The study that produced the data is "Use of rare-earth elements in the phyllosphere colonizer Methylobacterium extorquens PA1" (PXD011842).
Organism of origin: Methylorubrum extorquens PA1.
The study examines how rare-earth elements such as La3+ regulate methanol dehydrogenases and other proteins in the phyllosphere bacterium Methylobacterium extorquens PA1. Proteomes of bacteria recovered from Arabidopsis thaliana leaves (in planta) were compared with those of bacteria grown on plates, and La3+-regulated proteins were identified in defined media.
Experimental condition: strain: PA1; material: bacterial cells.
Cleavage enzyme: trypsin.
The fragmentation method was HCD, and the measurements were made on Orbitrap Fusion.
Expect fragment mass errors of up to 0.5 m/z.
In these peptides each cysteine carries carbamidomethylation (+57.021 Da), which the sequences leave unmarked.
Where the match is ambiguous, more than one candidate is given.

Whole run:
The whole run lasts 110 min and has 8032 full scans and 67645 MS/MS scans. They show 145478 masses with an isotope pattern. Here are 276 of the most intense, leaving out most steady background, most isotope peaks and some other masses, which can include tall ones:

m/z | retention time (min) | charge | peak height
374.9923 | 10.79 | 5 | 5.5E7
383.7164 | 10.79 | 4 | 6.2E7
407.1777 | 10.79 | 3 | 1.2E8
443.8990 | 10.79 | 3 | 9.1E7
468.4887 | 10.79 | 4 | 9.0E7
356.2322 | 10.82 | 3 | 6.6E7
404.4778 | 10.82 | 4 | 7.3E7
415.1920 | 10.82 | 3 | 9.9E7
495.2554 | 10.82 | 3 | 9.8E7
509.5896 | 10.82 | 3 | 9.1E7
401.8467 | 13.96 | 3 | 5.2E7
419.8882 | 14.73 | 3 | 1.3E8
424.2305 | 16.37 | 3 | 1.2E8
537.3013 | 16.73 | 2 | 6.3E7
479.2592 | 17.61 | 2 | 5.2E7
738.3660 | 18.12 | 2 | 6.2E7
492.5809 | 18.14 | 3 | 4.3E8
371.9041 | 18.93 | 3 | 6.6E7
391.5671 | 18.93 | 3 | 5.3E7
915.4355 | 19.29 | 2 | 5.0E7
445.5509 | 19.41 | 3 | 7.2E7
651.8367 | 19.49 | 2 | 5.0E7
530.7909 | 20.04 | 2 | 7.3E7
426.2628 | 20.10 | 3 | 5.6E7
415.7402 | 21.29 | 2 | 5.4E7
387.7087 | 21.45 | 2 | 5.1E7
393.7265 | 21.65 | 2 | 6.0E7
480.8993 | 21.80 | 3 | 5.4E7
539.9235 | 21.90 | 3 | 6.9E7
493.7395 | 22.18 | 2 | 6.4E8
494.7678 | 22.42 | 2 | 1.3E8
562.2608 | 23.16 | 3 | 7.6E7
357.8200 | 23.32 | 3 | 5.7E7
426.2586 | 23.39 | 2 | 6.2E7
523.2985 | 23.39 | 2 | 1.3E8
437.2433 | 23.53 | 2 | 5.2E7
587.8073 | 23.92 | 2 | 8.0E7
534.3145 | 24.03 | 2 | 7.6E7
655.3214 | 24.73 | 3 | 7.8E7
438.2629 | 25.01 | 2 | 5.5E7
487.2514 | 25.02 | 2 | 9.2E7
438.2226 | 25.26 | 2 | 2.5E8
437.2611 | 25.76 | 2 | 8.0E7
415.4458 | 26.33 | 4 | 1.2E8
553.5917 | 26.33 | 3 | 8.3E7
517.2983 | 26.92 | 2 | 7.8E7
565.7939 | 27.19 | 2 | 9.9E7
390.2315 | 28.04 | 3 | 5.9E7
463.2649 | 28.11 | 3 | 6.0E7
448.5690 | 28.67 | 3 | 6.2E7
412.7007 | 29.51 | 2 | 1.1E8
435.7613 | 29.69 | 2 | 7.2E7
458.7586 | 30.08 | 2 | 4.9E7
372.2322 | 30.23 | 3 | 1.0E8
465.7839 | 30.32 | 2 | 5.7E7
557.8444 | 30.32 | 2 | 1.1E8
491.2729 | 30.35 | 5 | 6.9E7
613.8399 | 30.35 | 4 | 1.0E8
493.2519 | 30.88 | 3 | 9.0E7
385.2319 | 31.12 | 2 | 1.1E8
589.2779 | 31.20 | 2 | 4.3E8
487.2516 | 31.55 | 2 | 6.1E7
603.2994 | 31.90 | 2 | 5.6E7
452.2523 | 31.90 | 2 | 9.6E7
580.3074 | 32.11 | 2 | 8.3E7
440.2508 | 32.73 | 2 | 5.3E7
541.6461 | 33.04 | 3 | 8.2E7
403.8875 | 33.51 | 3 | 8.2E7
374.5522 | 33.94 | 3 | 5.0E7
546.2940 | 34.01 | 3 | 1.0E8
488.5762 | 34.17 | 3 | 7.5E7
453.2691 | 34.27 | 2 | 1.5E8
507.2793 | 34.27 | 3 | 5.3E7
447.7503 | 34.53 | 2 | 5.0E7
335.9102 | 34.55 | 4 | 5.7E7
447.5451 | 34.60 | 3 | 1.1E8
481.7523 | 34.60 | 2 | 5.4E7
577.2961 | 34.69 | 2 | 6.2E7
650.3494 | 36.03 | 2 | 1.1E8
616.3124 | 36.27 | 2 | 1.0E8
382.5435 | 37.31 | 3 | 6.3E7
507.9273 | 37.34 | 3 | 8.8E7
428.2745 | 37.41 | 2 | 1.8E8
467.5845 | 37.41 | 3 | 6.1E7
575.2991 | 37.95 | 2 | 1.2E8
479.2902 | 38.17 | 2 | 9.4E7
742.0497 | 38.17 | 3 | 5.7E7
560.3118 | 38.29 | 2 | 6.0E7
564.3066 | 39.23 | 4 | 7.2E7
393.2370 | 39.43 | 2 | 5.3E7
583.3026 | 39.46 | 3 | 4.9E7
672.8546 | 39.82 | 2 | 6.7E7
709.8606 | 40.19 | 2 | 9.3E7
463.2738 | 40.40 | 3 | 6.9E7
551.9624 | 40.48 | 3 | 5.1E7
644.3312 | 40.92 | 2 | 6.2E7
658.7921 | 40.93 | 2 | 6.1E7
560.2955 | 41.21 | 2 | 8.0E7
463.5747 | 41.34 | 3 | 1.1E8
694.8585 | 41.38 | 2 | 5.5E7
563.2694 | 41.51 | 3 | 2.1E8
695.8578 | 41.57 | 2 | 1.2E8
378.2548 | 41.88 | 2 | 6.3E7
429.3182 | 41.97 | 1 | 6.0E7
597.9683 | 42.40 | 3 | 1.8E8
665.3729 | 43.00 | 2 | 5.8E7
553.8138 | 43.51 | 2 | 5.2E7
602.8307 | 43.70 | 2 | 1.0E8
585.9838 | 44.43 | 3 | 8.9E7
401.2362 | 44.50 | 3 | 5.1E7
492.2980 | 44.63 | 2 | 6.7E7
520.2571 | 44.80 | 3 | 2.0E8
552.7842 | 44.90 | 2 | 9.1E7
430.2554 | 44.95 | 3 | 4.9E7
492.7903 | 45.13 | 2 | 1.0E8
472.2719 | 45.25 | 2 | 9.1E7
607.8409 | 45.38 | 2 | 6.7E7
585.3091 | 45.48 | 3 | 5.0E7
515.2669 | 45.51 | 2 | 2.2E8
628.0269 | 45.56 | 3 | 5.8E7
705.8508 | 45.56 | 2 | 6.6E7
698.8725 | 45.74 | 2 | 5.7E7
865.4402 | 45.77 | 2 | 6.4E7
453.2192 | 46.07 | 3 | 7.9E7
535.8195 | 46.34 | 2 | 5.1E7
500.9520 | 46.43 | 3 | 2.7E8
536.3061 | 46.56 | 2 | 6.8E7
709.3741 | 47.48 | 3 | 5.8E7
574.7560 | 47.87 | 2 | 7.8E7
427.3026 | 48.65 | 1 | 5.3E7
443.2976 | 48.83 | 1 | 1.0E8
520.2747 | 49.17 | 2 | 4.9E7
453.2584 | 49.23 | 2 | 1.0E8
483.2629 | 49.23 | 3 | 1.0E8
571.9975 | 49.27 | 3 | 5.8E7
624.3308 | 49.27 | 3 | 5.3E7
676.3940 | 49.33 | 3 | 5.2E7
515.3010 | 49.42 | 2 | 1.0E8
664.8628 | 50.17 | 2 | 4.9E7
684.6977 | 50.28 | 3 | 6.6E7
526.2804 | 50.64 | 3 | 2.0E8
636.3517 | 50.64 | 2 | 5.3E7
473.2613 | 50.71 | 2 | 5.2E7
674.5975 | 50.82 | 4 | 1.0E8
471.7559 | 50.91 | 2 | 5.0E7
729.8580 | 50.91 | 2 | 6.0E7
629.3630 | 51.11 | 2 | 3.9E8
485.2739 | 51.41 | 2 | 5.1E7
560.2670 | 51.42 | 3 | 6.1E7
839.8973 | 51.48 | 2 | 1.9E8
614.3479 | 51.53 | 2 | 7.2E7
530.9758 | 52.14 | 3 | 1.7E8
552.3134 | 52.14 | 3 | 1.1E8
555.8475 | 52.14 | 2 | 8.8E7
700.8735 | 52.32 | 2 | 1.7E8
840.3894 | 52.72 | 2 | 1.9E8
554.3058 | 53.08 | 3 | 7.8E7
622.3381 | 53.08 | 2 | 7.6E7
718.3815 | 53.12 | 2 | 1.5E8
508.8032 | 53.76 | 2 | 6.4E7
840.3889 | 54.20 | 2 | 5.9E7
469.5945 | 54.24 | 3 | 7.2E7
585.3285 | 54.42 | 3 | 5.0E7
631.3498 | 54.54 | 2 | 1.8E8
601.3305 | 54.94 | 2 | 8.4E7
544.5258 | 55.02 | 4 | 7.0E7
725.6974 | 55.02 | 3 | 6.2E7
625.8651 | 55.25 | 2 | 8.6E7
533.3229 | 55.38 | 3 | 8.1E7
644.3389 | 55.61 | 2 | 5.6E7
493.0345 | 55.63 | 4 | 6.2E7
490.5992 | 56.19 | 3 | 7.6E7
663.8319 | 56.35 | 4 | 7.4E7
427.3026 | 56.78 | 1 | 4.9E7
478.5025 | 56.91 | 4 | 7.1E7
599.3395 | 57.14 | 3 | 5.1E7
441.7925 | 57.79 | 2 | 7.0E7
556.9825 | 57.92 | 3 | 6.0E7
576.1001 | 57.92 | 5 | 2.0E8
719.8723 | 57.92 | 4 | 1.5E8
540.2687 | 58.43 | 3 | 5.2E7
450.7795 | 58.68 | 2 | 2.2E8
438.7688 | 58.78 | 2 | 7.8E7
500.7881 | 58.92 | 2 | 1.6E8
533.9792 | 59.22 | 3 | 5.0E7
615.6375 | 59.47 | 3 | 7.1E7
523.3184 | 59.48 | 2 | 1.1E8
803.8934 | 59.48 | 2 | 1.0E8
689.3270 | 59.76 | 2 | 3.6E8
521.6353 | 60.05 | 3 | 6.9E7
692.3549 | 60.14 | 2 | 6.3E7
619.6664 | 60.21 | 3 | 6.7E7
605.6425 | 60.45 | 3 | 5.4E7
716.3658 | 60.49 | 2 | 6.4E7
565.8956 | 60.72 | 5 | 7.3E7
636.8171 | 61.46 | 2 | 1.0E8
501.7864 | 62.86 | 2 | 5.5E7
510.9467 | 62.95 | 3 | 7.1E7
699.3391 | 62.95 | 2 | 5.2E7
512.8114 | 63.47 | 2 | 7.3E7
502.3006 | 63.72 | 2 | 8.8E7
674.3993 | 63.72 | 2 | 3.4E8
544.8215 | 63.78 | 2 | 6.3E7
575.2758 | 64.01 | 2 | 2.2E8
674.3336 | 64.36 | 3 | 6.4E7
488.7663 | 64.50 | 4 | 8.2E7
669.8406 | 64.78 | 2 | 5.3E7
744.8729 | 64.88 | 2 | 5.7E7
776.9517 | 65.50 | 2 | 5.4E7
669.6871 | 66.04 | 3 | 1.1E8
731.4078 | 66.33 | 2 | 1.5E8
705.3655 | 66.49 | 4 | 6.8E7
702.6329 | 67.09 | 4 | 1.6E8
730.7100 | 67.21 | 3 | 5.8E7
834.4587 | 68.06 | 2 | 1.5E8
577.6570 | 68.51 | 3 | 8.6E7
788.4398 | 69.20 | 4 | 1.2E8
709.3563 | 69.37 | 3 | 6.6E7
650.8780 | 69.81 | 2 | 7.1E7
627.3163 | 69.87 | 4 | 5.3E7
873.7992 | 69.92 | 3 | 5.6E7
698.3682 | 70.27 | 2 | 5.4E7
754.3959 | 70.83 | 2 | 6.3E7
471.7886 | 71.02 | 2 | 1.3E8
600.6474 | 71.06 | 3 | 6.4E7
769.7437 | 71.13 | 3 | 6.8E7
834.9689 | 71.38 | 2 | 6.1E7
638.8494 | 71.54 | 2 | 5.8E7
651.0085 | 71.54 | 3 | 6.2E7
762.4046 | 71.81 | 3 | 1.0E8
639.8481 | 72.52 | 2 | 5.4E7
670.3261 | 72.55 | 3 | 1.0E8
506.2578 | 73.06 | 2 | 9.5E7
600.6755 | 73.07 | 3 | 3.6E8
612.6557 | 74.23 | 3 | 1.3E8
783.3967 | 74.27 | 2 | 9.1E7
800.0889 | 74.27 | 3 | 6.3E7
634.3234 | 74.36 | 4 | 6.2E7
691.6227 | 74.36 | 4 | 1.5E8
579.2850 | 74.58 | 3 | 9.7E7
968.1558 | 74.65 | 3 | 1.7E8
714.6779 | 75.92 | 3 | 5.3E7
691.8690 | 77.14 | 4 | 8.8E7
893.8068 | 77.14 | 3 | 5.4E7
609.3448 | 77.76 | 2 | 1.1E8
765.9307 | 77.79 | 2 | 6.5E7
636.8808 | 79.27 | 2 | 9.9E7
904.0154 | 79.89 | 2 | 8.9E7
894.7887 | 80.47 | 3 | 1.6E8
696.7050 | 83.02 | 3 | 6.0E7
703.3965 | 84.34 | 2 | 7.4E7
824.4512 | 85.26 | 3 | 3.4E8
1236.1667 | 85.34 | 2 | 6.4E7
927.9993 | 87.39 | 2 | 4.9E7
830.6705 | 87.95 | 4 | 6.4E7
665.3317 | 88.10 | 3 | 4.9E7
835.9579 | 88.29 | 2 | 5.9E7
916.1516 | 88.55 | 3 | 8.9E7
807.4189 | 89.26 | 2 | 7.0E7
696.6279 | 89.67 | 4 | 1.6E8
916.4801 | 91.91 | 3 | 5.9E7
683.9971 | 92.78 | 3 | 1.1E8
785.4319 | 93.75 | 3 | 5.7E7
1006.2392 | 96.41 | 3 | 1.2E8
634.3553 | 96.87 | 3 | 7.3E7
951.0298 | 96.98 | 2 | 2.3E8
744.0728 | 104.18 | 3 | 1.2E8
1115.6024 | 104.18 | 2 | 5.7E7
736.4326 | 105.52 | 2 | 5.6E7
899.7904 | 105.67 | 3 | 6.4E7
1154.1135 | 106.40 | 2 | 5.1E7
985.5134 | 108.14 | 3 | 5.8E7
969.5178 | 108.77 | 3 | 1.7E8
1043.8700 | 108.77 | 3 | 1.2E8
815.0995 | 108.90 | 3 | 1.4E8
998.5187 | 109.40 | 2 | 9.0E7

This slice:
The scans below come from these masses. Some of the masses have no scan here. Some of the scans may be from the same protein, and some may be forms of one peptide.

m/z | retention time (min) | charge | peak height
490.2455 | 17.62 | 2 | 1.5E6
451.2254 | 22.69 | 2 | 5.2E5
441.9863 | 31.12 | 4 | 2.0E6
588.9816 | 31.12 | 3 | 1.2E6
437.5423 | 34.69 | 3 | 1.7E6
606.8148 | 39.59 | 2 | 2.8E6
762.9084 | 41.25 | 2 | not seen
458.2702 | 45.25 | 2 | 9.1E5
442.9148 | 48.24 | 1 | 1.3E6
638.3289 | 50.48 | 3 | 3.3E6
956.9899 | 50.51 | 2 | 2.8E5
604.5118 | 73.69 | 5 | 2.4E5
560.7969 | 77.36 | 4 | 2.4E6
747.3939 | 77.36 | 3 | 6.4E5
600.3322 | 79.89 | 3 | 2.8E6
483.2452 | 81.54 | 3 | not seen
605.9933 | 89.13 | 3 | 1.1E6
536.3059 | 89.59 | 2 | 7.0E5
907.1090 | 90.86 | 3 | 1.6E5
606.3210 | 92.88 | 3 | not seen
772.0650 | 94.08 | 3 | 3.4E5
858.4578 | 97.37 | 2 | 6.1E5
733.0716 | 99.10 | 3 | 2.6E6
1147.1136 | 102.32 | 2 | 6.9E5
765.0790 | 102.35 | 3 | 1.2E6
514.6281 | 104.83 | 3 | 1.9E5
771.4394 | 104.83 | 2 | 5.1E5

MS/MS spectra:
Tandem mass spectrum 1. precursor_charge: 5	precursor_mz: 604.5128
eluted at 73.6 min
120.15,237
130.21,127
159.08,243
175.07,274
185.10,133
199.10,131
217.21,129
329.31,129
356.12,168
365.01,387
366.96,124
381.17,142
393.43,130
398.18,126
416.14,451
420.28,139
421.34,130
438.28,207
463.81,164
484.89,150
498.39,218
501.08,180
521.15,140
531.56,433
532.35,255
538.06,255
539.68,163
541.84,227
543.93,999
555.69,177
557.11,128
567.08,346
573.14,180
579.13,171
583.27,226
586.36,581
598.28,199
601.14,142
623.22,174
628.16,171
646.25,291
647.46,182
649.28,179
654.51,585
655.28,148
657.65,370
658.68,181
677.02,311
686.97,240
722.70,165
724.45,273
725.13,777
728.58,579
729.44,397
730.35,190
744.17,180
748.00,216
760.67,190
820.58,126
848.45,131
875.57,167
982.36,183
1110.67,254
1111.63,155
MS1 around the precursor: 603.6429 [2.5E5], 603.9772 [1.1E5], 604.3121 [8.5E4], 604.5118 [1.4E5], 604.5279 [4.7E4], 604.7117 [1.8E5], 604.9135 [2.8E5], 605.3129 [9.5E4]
Assignments:
Imm-F: 120.15
Imm-W: 159.08
y1: 175.07
y6^2: 329.31
y7^2: 365.01
y9^2 or b5: 531.56
y10^2: 567.08
y5: 586.36
precursor-18^5: 601.14
b6: 646.25
y17^3: 654.51
y6: 657.65
y6+i: 658.68
y7: 728.58
b8: 848.45
y8: 875.57
Possible identities:
- ARDTSDTTPLTTRDELIAWFAAGEKPR (0.90)
Protein: Glutamate--cysteine ligase (BK022_18125, A0A1S1P2V8, Methylorubrum extorquens)

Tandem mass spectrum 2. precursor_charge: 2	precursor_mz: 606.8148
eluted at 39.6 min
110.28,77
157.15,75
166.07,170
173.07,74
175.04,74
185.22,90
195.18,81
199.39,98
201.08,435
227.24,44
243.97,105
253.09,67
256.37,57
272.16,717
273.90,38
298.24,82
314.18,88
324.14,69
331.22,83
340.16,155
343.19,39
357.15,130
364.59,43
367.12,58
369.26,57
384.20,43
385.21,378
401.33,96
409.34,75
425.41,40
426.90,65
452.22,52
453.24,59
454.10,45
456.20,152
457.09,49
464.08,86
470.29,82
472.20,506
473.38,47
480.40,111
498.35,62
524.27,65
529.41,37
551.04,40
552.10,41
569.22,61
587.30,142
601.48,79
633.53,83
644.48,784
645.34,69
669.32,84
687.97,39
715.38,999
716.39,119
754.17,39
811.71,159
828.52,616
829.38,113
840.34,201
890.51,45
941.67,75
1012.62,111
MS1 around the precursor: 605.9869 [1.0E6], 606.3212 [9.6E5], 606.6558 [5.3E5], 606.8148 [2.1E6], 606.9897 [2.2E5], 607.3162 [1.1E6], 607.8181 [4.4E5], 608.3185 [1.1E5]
Assignments:
y1-18: 157.15
a2: 173.07
y1: 175.04
b2: 201.08
b3: 272.16
a4: 357.15
y3-17: 384.20
b4: 385.21
y3: 401.33
a5: 470.29
y4: 472.20
y4+i: 473.38
b5-18: 480.40
b5: 498.35
y5: 587.30
y6: 644.48
y6+i: 645.34
y7: 715.38
y7+i: 716.39
y8: 828.52
y8+i: 829.38
y9: 941.67
y10: 1012.62
Possible identities:
- AEALLAGDAPER (0.99)
Protein: Glutamate--tRNA ligase 1 (gltX1, A9W910, Methylorubrum extorquens)

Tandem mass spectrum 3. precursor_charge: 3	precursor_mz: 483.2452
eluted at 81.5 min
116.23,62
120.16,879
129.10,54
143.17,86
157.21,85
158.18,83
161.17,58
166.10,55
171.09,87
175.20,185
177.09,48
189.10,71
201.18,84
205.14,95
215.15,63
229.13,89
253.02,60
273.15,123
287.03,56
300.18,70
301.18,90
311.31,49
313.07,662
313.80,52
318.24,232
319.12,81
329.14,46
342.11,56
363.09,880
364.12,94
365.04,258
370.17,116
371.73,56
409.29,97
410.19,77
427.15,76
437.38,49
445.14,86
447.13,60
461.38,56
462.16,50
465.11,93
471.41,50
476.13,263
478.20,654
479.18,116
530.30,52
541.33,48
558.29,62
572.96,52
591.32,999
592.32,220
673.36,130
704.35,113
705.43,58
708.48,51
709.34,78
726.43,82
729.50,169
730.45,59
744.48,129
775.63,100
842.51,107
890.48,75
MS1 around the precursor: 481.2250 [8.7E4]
Assignments:
y1-18: 157.21
a2: 161.17
b2-18: 171.09
y1: 175.20
b2: 189.10
b3-17: 300.18
y3: 363.09
y3+i: 364.12
b5-18: 427.15
b5: 445.14
y4: 478.20
y4+i: 479.18
b6-17: 541.33
b6: 558.29
y5: 591.32
y5+i: 592.32
b7: 673.36
y6: 704.35
y6+i: 705.43
b8-18: 726.43
b8: 744.48
y7: 775.63
y8: 890.48
Possible identities:
- STQGAIDAILDGMR (0.99)
Protein: Glutamate--tRNA ligase 1 (gltX1, A9W910, Methylorubrum extorquens)

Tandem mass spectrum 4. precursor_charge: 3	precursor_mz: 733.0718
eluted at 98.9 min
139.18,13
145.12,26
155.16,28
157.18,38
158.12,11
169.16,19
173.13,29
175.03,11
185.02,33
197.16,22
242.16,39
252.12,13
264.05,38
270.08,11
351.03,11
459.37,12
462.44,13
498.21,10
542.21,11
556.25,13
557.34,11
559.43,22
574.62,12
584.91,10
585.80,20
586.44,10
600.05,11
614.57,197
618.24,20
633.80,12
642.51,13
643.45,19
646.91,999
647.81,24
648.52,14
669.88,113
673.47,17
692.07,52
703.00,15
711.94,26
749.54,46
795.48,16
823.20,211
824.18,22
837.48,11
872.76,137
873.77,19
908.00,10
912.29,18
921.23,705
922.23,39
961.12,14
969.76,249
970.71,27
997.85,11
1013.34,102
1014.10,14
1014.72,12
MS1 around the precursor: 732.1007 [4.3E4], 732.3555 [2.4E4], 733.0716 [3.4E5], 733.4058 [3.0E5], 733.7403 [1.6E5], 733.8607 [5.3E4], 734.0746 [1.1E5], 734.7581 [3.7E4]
Assignments:
a2: 145.12
b2-18: 155.16
y1-18: 157.18
b2: 173.13
b3-18: 242.16
y5: 559.43
y17^3: 614.57
y18^3 or b13-18^2: 646.91
y19-18^3: 669.88
y13^2: 692.07
y14^2: 749.54
y15^2: 823.20
y16^2: 872.76
y17^2: 921.23
y18^2: 969.76
y19^2: 1013.34
Possible identities:
- ATSPPVFDVLAVLGRDEALAR (0.99)
Protein: Glutamate--tRNA ligase 1 (gltX1, A9W910, Methylorubrum extorquens)

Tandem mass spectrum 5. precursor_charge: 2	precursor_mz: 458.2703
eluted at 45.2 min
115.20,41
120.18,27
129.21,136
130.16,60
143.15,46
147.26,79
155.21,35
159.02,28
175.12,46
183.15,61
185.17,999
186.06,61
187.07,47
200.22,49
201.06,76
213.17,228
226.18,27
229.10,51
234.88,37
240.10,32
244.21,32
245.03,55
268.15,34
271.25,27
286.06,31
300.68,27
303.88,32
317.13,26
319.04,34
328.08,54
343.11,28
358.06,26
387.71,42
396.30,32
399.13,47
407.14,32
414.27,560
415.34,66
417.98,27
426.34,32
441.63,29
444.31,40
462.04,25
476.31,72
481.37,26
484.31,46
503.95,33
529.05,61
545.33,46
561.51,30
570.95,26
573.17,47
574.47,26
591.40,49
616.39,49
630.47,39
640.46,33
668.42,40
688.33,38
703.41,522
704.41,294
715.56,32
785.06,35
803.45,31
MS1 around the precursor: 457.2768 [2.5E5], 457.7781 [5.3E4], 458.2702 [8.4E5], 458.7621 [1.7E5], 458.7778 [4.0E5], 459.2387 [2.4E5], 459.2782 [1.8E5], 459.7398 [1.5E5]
Assignments:
y1-18: 129.21
y1: 147.26
a2: 185.17
b2: 213.17
y4: 414.27
y4+i: 415.34
b5-18: 484.31
y5: 545.33
y6: 616.39
y7: 703.41
y7+i: 704.41
Possible identities:
- LVSAMPGLK (0.99)
Protein: Glutamate--tRNA ligase 1 (gltX1, A9W910, Methylorubrum extorquens)

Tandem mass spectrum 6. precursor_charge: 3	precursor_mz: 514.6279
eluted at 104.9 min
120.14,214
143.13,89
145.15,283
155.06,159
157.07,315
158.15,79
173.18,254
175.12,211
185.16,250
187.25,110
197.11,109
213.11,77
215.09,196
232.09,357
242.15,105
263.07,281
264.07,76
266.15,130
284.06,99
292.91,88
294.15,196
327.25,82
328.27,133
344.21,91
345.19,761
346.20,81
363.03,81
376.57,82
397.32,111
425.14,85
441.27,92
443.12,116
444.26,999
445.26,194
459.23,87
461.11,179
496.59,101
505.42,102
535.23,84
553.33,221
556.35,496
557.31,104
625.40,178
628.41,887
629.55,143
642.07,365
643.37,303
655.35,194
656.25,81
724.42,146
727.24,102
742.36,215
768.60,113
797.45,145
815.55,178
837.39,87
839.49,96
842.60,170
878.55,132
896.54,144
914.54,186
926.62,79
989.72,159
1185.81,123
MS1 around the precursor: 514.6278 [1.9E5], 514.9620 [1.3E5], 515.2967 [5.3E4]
Assignments:
Imm-F: 120.14
a2: 145.15
b2-18: 155.06
y1-18: 157.07
b2: 173.18
y1: 175.12
y2-17: 215.09
y2 or a3: 232.09
b3-18: 242.15
y3-18: 327.25
y3-17: 328.27
y3: 345.19
y4: 444.26
y4+i: 445.26
b10-18^2: 505.42
b6-18: 535.23
b6: 553.33
y6: 628.41
y6+i: 629.55
y12^2: 642.07
b8: 815.55
y8: 842.60
b9: 914.54
y9: 989.72
y11: 1185.81
Possible identities:
- ATSPPVFDVLAVLGR (0.99)
Protein: Glutamate--tRNA ligase 1 (gltX1, A9W910, Methylorubrum extorquens)

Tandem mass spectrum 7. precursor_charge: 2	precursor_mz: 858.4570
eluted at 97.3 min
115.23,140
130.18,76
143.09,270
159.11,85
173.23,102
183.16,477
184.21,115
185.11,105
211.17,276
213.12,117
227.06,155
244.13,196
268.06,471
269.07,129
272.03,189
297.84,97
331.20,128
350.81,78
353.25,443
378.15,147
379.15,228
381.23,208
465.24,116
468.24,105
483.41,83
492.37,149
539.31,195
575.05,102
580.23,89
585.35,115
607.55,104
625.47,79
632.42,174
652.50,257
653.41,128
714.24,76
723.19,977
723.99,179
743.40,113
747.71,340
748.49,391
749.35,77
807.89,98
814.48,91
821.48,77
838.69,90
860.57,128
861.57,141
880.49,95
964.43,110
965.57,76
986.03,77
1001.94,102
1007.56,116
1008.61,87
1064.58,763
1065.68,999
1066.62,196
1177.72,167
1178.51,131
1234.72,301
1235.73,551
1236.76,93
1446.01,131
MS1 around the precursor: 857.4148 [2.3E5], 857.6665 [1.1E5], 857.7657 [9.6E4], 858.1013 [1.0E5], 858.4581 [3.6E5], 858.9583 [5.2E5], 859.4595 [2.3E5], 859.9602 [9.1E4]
Assignments:
a2: 115.23
y1-17: 130.18
b2: 143.09
a3 or y2: 244.13
b3: 272.03
y3: 331.20
b5-17: 465.24
b6: 539.31
y6: 632.42
b7: 652.50
b7+i: 653.41
y14^2: 723.19
y8: 860.57
y9: 1007.56
y9+i: 1008.61
y10: 1064.58
y11: 1177.72
y12: 1234.72
Possible identities:
- AAEPLGIGFLDLGMSPK (0.99)
Protein: Glutamate--cysteine ligase (BK022_18125, A0A1S1P2V8, Methylorubrum extorquens)

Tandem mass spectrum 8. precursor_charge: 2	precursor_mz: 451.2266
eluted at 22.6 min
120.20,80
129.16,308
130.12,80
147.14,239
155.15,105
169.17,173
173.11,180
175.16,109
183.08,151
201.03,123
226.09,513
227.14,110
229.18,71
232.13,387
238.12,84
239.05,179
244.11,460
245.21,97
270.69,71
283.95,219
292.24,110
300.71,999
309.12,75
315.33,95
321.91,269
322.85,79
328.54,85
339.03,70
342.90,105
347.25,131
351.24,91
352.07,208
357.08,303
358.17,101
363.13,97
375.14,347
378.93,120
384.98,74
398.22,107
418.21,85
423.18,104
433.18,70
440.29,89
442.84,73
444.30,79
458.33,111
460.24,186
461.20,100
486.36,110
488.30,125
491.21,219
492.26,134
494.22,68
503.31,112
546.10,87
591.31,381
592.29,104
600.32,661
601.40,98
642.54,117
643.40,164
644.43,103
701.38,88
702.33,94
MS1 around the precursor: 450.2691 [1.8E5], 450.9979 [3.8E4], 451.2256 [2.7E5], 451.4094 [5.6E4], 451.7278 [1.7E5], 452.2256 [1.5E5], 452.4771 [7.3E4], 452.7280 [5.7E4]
Assignments:
y1: 147.14
a2: 173.11
b2-18: 183.08
b2: 201.03
y2-18: 226.09
y2: 244.11
y5^2: 300.71
y6^2: 351.24
y3-18: 357.08
y3: 375.14
y4: 503.31
y5: 600.32
y5+i: 601.40
y6: 701.38
Possible identities:
- EATPQMPK (0.99)
Protein: Glutamate--cysteine ligase (BK022_18125, A0A1S1P2V8, Methylorubrum extorquens)

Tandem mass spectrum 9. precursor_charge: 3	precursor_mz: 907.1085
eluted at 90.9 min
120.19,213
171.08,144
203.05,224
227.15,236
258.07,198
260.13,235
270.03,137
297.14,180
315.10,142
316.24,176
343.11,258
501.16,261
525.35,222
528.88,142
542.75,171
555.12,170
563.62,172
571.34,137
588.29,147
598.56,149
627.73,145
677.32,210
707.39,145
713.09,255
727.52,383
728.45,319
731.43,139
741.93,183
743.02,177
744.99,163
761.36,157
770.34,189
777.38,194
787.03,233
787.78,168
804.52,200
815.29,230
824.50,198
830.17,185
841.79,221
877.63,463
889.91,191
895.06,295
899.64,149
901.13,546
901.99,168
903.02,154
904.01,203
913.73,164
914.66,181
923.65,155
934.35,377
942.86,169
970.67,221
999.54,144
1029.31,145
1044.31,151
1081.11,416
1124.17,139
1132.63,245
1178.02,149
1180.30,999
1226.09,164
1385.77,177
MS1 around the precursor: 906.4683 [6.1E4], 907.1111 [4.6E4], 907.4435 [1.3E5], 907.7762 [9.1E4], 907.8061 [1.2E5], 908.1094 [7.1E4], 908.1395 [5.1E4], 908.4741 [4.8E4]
Assignments:
b2: 203.05
b3: 260.13
b4-18: 343.11
y14^3: 528.88
y16^2: 877.63
precursor-18^3: 901.13
y17^2: 934.35
y18^2: 999.54
y19^2: 1081.11
y21^2: 1180.30
y12: 1385.77
Possible identities:
- SDGTPTYMLAVVVDDHDMGVTQVIR (0.99)
Protein: Glutamate--tRNA ligase 1 (gltX1, A9W910, Methylorubrum extorquens)

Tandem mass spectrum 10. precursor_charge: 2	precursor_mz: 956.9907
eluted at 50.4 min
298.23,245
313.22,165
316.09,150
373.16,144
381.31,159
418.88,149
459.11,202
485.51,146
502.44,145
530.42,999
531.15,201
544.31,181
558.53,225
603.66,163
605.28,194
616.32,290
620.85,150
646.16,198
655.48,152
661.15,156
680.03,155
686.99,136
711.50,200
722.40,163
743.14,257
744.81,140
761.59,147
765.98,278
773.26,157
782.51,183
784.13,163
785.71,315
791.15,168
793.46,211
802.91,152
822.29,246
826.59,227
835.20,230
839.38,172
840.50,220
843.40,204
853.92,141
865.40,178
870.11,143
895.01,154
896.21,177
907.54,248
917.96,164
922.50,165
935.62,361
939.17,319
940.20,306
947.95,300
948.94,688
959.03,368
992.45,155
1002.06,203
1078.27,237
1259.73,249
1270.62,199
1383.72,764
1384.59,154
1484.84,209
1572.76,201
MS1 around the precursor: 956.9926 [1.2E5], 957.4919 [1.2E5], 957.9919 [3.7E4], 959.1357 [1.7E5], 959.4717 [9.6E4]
Assignments:
a3: 313.22
y4: 459.11
y5: 530.42
b7: 711.50
b8: 840.50
b17^2: 870.11
precursor-18^2: 947.95
precursor-17^2: 948.94
y12: 1259.73
b13: 1383.72
b13+i: 1384.59
y15: 1572.76
Possible identities:
- LRAPSEGETVVEDAVQGR (0.90)
Protein: Glutamate--tRNA ligase 1 (gltX1, A9W910, Methylorubrum extorquens)

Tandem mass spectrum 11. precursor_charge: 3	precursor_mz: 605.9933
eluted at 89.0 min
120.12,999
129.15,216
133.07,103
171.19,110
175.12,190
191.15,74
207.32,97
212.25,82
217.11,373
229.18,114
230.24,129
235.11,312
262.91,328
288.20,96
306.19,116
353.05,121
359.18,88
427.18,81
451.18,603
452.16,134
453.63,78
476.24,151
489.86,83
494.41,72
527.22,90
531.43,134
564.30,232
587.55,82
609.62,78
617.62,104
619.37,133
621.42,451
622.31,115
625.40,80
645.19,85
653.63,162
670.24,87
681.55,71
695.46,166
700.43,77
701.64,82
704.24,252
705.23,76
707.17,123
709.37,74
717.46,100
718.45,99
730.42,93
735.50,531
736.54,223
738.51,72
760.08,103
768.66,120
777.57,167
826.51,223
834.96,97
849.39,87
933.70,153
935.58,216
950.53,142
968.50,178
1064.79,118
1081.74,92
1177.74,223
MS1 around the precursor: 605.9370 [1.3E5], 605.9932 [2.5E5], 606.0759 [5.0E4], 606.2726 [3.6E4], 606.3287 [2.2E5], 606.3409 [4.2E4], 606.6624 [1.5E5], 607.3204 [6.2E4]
Assignments:
Imm-F: 120.12
y1: 175.12
a2: 235.11
b2: 262.91
y2: 288.20
y3: 451.18
y3+i: 452.16
y4: 564.30
y5: 621.42
y11^2: 653.63
y12^2: 704.24
y6-18: 717.46
y6: 735.50
y6+i: 736.54
y13^2: 777.57
y14^2: 834.96
y8: 935.58
b8: 968.50
y9: 1064.79
b9: 1081.74
y10: 1177.74
Possible identities:
- FDFTKLESLNGLYIR (0.99)
Protein: Glutamate--tRNA ligase 1 (gltX1, A9W910, Methylorubrum extorquens)

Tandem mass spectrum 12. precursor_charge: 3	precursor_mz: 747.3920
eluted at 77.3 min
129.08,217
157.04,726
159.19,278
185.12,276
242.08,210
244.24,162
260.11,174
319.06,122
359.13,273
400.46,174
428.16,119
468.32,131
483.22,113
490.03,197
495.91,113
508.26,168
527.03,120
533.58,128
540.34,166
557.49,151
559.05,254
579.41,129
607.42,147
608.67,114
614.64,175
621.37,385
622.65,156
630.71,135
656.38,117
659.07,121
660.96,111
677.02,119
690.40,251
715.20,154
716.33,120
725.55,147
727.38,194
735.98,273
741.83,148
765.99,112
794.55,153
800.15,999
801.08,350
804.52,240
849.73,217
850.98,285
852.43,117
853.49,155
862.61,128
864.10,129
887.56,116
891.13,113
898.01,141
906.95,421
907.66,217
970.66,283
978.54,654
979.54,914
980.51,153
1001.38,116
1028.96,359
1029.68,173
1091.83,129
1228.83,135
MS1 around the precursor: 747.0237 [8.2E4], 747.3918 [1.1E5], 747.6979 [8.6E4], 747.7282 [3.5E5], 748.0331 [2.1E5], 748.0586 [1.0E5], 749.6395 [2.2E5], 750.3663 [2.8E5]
Assignments:
y1-18: 129.08
a2: 157.04
Imm-W: 159.19
b2: 185.12
b3: 242.08
b4: 428.16
y10^2: 490.03
y16^2: 800.15
y17^2: 849.73
y18^2: 906.95
y10: 978.54
y20^2: 1028.96
y12: 1228.83
Possible identities:
- ALGWDVPAMAHIPLIHGADGAK (0.90)
Protein: Glutamate--tRNA ligase 1 (gltX1, A9W910, Methylorubrum extorquens)

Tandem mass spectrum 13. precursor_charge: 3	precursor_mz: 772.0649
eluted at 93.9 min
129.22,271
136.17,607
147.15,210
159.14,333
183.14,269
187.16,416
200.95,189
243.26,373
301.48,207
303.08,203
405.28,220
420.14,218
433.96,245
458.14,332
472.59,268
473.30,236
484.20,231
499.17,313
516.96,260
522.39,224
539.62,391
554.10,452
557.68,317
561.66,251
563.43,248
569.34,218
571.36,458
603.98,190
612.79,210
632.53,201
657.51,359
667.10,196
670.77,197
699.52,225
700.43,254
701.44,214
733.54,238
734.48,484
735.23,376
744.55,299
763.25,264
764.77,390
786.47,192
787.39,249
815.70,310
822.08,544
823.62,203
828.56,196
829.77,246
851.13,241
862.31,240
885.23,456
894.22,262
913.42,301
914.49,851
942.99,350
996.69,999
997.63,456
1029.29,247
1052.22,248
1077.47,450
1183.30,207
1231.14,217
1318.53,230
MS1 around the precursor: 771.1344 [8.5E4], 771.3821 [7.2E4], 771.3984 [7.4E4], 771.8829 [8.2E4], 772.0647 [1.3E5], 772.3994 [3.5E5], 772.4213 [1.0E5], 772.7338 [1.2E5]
Assignments:
Imm-Y: 136.17
b9^2: 458.14
y5: 473.30
y10^2: 499.17
b10^2: 539.62
y6-17: 569.34
y7: 657.51
b13-18^2: 699.52
b14^2: 764.77
y8: 786.47
a8: 787.39
b15^2: 829.77
b9: 914.49
y10: 996.69
y10+i: 997.63
b10: 1077.47
Possible identities:
- DGNGRDEAVYLQPLEAIVAAGR (0.90)
Protein: Glutamate--cysteine ligase (BK022_18125, A0A1S1P2V8, Methylorubrum extorquens)

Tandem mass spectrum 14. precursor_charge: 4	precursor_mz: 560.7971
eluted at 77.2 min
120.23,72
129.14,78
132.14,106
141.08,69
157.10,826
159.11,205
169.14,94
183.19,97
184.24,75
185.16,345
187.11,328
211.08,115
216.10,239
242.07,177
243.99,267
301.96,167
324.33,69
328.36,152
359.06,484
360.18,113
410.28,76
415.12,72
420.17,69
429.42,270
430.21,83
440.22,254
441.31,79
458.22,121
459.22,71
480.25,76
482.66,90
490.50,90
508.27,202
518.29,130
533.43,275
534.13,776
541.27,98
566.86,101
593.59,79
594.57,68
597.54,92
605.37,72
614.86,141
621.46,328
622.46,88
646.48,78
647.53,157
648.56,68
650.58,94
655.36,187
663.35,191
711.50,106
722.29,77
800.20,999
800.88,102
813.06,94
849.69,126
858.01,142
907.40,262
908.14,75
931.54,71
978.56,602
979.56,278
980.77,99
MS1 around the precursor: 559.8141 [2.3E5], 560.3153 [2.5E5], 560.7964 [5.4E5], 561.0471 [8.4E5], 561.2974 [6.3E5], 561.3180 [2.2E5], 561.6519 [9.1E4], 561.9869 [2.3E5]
The same neutral mass as scan 12, at another charge and at about the same time. The peaks in common include scan 12's b2, b3, y10, y16^2, y17^2 and y18^2.
Assignments:
y1-18: 129.14
a2: 157.10
Imm-W: 159.11
b2: 185.16
b3: 242.07
y7^2: 328.36
y6: 518.29
y12^2: 614.86
y13^2: 650.58
y7: 655.36
y16^2: 800.20
y17^2: 849.69
y18^2: 907.40
y10: 978.56
y10+i: 979.56
Possible identities:
- ALGWDVPAMAHIPLIHGADGAK (0.99)
Protein: Glutamate--tRNA ligase 1 (gltX1, A9W910, Methylorubrum extorquens)

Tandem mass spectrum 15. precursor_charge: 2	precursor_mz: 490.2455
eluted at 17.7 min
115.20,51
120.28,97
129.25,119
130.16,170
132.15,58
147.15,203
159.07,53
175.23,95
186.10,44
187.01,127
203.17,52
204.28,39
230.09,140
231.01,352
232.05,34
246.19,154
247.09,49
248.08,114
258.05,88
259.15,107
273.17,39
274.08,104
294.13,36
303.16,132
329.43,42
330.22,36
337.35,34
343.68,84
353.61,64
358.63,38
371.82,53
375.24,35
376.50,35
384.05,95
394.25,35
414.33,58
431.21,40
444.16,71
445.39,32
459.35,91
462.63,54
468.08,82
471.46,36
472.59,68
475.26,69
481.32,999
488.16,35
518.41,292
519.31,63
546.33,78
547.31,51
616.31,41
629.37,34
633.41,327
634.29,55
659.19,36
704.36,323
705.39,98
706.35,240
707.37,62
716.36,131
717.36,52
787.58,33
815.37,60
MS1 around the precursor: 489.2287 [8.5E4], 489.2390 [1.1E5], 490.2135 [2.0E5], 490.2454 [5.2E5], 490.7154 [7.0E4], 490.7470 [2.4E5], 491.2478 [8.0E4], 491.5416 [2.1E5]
Assignments:
y1-17: 130.16
y1: 147.15
y2: 246.19
a2: 248.08
b2-18: 258.05
b2-17: 259.15
y3: 303.16
y7-18^2: 343.68
y4-17: 414.33
y4: 431.21
b4-18: 444.16
precursor-18^2: 481.32
y5: 518.41
y5+i: 519.31
y6-17: 616.31
y6: 633.41
y6+i: 634.29
y7: 704.36
y7+i: 705.39
a7: 706.35
b7-18: 716.36
b8-18: 815.37
Possible identities:
- QFADSQGVK (0.99)
Protein: Glutamate--tRNA ligase 1 (gltX1, A9W910, Methylorubrum extorquens)

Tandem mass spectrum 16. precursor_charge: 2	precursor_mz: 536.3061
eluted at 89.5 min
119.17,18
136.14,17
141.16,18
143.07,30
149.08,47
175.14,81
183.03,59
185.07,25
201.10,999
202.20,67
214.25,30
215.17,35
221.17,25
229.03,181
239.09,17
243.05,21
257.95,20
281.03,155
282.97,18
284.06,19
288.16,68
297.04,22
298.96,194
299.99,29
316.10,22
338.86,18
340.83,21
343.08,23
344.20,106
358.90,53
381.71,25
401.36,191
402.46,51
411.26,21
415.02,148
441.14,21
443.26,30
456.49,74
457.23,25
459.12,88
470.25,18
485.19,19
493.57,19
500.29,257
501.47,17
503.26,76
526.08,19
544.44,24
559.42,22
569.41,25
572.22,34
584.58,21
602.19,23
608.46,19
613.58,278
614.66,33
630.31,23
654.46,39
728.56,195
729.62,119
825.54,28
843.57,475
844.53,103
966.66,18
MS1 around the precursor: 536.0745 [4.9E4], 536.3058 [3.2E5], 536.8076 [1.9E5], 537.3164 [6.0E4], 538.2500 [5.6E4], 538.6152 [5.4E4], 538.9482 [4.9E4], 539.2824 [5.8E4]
Assignments:
y1: 175.14
a2: 201.10
b2: 229.03
y2: 288.16
a3: 316.10
b3: 344.20
y3: 401.36
y3+i: 402.46
b4-18: 441.14
b4: 459.12
y4: 500.29
y4+i: 501.47
b5: 572.22
y5: 613.58
y5+i: 614.66
y6: 728.56
y6+i: 729.62
y7-18: 825.54
y7: 843.57
y7+i: 844.53
Possible identities:
- DLDDLVLLR (0.99)
Protein: Glutamate--tRNA ligase 1 (gltX1, A9W910, Methylorubrum extorquens)

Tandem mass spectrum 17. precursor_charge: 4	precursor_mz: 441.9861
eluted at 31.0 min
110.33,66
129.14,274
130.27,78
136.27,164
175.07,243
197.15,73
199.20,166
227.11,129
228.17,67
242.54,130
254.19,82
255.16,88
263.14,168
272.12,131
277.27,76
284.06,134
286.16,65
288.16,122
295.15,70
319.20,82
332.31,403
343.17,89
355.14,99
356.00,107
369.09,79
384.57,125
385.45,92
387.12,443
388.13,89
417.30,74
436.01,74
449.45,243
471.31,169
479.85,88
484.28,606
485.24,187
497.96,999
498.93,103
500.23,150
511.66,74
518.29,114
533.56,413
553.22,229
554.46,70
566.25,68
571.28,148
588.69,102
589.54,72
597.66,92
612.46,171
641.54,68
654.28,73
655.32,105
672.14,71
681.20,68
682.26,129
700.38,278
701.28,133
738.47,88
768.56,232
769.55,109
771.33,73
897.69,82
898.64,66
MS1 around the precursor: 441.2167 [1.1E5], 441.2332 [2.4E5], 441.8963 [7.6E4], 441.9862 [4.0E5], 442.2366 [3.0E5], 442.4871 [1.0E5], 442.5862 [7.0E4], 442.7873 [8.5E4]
Assignments:
y1: 175.07
b4^2 or y4^2: 242.54
b2-18: 254.19
b2-17: 255.16
b2: 272.12
b5^2: 286.16
y2: 288.16
y9^3: 332.31
b3 or y3: 387.12
y8^2: 449.45
y4 or b4: 484.28
y9^2: 497.96
y10^2: 533.56
b5-18: 553.22
b5: 571.28
y5: 612.46
b6-18: 682.26
b6: 700.38
b6+i: 701.28
y7: 768.56
y7+i: 769.55
b7: 771.33
y8: 897.69
Possible identities:
- DRDPSEAPEGVKPVIR (0.99)
Protein: Glutamate--tRNA ligase 1 (gltX1, A9W910, Methylorubrum extorquens)

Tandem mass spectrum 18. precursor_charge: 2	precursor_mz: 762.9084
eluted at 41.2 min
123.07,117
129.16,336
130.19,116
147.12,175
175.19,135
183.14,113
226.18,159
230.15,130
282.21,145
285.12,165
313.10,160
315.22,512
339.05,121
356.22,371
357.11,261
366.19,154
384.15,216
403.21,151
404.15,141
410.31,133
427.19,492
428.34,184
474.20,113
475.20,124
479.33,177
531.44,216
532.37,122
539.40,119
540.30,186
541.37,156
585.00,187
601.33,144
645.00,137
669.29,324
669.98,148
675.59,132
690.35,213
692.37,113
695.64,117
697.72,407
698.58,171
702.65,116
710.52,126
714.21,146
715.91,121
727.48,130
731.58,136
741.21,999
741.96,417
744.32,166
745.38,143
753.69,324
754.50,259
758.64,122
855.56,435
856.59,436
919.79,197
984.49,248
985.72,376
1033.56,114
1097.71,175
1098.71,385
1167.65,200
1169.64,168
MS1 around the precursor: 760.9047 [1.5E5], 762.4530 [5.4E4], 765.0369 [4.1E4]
Assignments:
y1: 175.19
b2-18: 226.18
b3: 315.22
b4-18: 410.31
b7: 669.29
precursor-18^2: 753.69
b9: 855.56
y7: 856.59
y9: 984.49
y10: 1097.71
Possible identities:
- [+43.0058]-AEALLAGDAPERLR (0.75)
Protein: Glutamate--tRNA ligase 1 (gltX1, A9W910, Methylorubrum extorquens), if the peptide is right

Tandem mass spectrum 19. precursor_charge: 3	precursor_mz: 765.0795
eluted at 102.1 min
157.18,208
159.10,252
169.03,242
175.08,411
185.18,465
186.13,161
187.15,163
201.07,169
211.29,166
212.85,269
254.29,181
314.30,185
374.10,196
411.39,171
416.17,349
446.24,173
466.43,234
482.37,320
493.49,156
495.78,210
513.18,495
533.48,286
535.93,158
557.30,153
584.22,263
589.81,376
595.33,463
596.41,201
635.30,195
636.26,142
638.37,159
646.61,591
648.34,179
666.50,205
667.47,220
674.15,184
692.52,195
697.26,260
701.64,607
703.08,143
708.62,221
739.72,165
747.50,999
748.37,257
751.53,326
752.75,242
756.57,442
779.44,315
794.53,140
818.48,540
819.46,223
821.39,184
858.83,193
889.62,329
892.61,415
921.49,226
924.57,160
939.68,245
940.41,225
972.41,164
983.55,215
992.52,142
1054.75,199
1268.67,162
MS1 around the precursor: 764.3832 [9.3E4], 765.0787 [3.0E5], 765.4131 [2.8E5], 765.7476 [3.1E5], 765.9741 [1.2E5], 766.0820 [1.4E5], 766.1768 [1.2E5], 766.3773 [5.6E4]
Assignments:
a2 or y1-18: 157.18
Imm-W: 159.10
y1: 175.08
b2: 185.18
y4: 416.17
b5: 466.43
y11^2: 595.33
y13-18^2: 692.52
y13^2: 701.64
b13^2: 703.08
b7: 708.62
y7: 747.50
y7+i: 748.37
b8: 779.44
y8: 818.48
y8+i: 819.46
y9: 889.62
b9: 892.61
b18^2: 939.68
Possible identities:
- ALLPALEALPDWNAATTEAAVR (0.99)
Protein: Glutamate--tRNA ligase 1 (gltX1, A9W910, Methylorubrum extorquens)

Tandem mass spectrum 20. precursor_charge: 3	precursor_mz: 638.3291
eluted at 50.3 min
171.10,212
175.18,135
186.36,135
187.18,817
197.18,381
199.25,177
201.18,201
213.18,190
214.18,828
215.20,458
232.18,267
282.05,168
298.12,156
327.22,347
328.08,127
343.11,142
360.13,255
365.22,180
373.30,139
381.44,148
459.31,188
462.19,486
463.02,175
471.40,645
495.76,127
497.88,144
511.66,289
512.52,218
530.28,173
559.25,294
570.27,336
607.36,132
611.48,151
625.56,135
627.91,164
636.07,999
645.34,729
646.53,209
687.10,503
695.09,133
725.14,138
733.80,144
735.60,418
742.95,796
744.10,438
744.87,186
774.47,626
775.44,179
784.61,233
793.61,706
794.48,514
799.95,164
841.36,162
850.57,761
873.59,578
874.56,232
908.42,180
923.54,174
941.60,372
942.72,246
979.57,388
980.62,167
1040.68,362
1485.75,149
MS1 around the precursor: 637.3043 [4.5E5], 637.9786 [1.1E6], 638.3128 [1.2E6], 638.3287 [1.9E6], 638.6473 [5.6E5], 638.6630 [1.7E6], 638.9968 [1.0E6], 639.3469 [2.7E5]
Assignments:
y1: 175.18
y2-18: 214.18
y2: 232.18
y4: 459.31
b9^2: 471.40
y5: 530.28
b11^2: 570.27
y6: 645.34
y6+i: 646.53
y13^2: 695.09
y7: 774.47
y7+i: 775.44
b16^2: 841.36
y8: 873.59
y8+i: 874.56
b9-18: 923.54
b9: 941.60
b9+i: 942.72
b10: 1040.68
Possible identities:
- LRAPSEGETVVEDAVQGR (0.99)
Protein: Glutamate--tRNA ligase 1 (gltX1, A9W910, Methylorubrum extorquens)

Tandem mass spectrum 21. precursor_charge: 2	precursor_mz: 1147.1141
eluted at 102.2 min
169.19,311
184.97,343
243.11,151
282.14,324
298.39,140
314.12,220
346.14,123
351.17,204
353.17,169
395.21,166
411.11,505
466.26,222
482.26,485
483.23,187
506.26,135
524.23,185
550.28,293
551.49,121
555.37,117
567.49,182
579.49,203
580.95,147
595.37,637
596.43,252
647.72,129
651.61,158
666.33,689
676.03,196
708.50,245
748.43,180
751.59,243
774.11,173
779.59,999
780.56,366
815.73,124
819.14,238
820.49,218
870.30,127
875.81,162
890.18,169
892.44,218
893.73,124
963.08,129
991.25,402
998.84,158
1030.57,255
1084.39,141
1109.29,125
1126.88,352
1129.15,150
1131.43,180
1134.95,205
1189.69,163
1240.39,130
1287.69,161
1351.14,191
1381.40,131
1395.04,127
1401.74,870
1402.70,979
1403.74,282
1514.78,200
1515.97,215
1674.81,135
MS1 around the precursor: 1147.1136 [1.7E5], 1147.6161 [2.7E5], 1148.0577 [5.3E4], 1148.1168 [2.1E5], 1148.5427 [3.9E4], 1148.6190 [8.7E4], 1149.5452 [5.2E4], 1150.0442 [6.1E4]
The same neutral mass as scan 19, at another charge and at about the same time. Recurring here: scan 19's b2, b5, b7, b8, b9 and y11^2.
Assignments:
b2: 184.97
b3: 298.39
b4: 395.21
b5: 466.26
b6: 579.49
y11^2: 595.37
b7: 708.50
a8: 751.59
b8: 779.59
b8+i: 780.56
b9: 892.44
y19^2: 998.84
y11: 1189.69
y12-17: 1287.69
y13: 1401.74
y14: 1514.78
y14+i: 1515.97
Possible identities:
- ALLPALEALPDWNAATTEAAVR (0.90)
Protein: Glutamate--tRNA ligase 1 (gltX1, A9W910, Methylorubrum extorquens)

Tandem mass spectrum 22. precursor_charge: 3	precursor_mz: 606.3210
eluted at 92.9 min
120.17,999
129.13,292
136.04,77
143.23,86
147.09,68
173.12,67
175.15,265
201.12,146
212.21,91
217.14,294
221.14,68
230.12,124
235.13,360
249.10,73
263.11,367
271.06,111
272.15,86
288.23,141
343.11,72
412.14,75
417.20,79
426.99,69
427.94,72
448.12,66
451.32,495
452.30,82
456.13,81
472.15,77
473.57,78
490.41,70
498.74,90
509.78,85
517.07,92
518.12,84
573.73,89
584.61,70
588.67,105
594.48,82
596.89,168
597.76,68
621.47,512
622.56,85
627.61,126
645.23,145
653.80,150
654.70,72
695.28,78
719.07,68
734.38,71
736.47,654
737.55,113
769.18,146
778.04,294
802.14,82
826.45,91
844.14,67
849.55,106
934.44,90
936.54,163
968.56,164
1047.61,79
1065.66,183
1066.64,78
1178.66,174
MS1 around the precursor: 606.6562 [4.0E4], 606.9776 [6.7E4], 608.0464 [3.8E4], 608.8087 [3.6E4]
Against scan 11, the neutral mass is about 0.98 Da heavier. The peaks in common include that scan's b2, b8, y1, y2, y3, y5, y11^2 and y13^2.
Assignments:
Imm-F: 120.17
Imm-Y: 136.04
y1: 175.15
a2: 235.13
b2: 263.11
y2: 288.23
y3: 451.32
y3+i: 452.30
y5: 621.47
y5+i: 622.56
b11^2: 627.61
y11^2: 653.80
b6-18: 734.38
y6: 736.47
y6+i: 737.55
y13-18^2: 769.18
y13^2: 778.04
y14-18^2: 826.45
y7: 849.55
y8: 936.54
b8: 968.56
y9-18: 1047.61
y9: 1065.66
y9+i: 1066.64
y10: 1178.66
Possible identities:
- FDFTKLESLN[+0.9840]GLYIR (0.99)
Protein: Glutamate--tRNA ligase 1 (gltX1, A9W910, Methylorubrum extorquens)

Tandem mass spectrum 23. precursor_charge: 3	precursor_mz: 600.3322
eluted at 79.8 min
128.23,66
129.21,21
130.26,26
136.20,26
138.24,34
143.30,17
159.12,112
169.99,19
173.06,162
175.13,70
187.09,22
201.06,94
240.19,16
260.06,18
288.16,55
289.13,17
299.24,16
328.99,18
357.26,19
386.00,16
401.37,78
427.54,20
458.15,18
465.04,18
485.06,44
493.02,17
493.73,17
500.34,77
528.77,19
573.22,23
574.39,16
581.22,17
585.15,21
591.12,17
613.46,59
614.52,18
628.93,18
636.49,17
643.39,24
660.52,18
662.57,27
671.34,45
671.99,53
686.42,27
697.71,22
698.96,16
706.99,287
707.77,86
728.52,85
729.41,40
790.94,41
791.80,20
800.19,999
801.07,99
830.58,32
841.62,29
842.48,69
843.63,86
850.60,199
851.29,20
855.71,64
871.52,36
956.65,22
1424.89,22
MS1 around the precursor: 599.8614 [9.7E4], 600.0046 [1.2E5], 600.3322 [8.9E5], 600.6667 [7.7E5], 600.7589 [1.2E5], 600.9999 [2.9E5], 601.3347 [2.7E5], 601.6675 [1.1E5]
Relative to scan 16, the neutral mass is about 727.38 Da heavier. Shared peaks include that scan's y1, y2, y3, y4, y5 and y6.
Assignments:
Imm-W: 159.12
a2: 173.06
y1: 175.13
b2: 201.06
y2: 288.16
y3: 401.37
y4: 500.34
y5: 613.46
y5+i: 614.52
y11-18^2: 662.57
y11^2: 671.34
y12^2: 706.99
y6: 728.52
y6+i: 729.41
y13-18^2: 790.94
y13^2: 800.19
y14-18^2: 841.62
y7 or b7: 843.63
y14^2: 850.60
Possible identities:
- VTWANRDLDDLVLLR (0.99)
Protein: Glutamate--tRNA ligase 1 (gltX1, A9W910, Methylorubrum extorquens)

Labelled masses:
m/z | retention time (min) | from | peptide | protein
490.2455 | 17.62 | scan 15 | QFADSQGVK | gltX1
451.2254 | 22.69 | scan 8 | EATPQMPK | Glutamate--cysteine ligase (A0A1S1P2V8)
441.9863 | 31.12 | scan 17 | DRDPSEAPEGVKPVIR | gltX1
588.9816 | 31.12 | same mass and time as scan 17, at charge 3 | DRDPSEAPEGVKPVIR | gltX1
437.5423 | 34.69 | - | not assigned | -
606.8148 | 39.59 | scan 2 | AEALLAGDAPER | gltX1
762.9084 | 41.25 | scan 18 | [+43.0058]-AEALLAGDAPERLR (uncertain) | gltX1, if the peptide is right
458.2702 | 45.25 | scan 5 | LVSAMPGLK | gltX1
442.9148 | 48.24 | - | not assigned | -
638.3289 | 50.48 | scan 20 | LRAPSEGETVVEDAVQGR | gltX1
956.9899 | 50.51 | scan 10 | LRAPSEGETVVEDAVQGR | gltX1
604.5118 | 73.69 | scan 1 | ARDTSDTTPLTTRDELIAWFAAGEKPR | Glutamate--cysteine ligase (A0A1S1P2V8)
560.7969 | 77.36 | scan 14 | ALGWDVPAMAHIPLIHGADGAK | gltX1
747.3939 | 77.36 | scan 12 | ALGWDVPAMAHIPLIHGADGAK | gltX1
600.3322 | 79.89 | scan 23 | VTWANRDLDDLVLLR | gltX1
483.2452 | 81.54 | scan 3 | STQGAIDAILDGMR | gltX1
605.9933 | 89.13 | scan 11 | FDFTKLESLNGLYIR | gltX1
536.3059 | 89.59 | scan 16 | DLDDLVLLR | gltX1
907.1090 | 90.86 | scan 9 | SDGTPTYMLAVVVDDHDMGVTQVIR | gltX1
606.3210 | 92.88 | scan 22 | FDFTKLESLN[+0.9840]GLYIR | gltX1
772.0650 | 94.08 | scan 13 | DGNGRDEAVYLQPLEAIVAAGR | Glutamate--cysteine ligase (A0A1S1P2V8)
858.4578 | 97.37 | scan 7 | AAEPLGIGFLDLGMSPK | Glutamate--cysteine ligase (A0A1S1P2V8)
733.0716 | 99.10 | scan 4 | ATSPPVFDVLAVLGRDEALAR | gltX1
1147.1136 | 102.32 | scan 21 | ALLPALEALPDWNAATTEAAVR | gltX1
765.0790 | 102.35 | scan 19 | ALLPALEALPDWNAATTEAAVR | gltX1
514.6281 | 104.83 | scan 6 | ATSPPVFDVLAVLGR | gltX1
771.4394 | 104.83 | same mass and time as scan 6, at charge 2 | ATSPPVFDVLAVLGR | gltX1

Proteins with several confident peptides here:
- Scans 1, 7, 8 and 13: 4 peptides of Glutamate--cysteine ligase (BK022_18125, A0A1S1P2V8, Methylorubrum extorquens). These scans cover residues 2-28, 127-143, 147-154 and 408-429 of its 456 residues.
- Scans 2, 3, 4, 5, 6, 9, 10, 11, 12, 14, 15, 16, 17, 19, 20, 21, 22 and 23: 14 peptides of Glutamate--tRNA ligase 1 (gltX1, A9W910, Methylorubrum extorquens). These scans cover residues 51-64, 129-202, 219-240, 301-315, 351-359, 387-398, 401-431 and 447-467 of its 474 residues. Scan 18 may belong here too.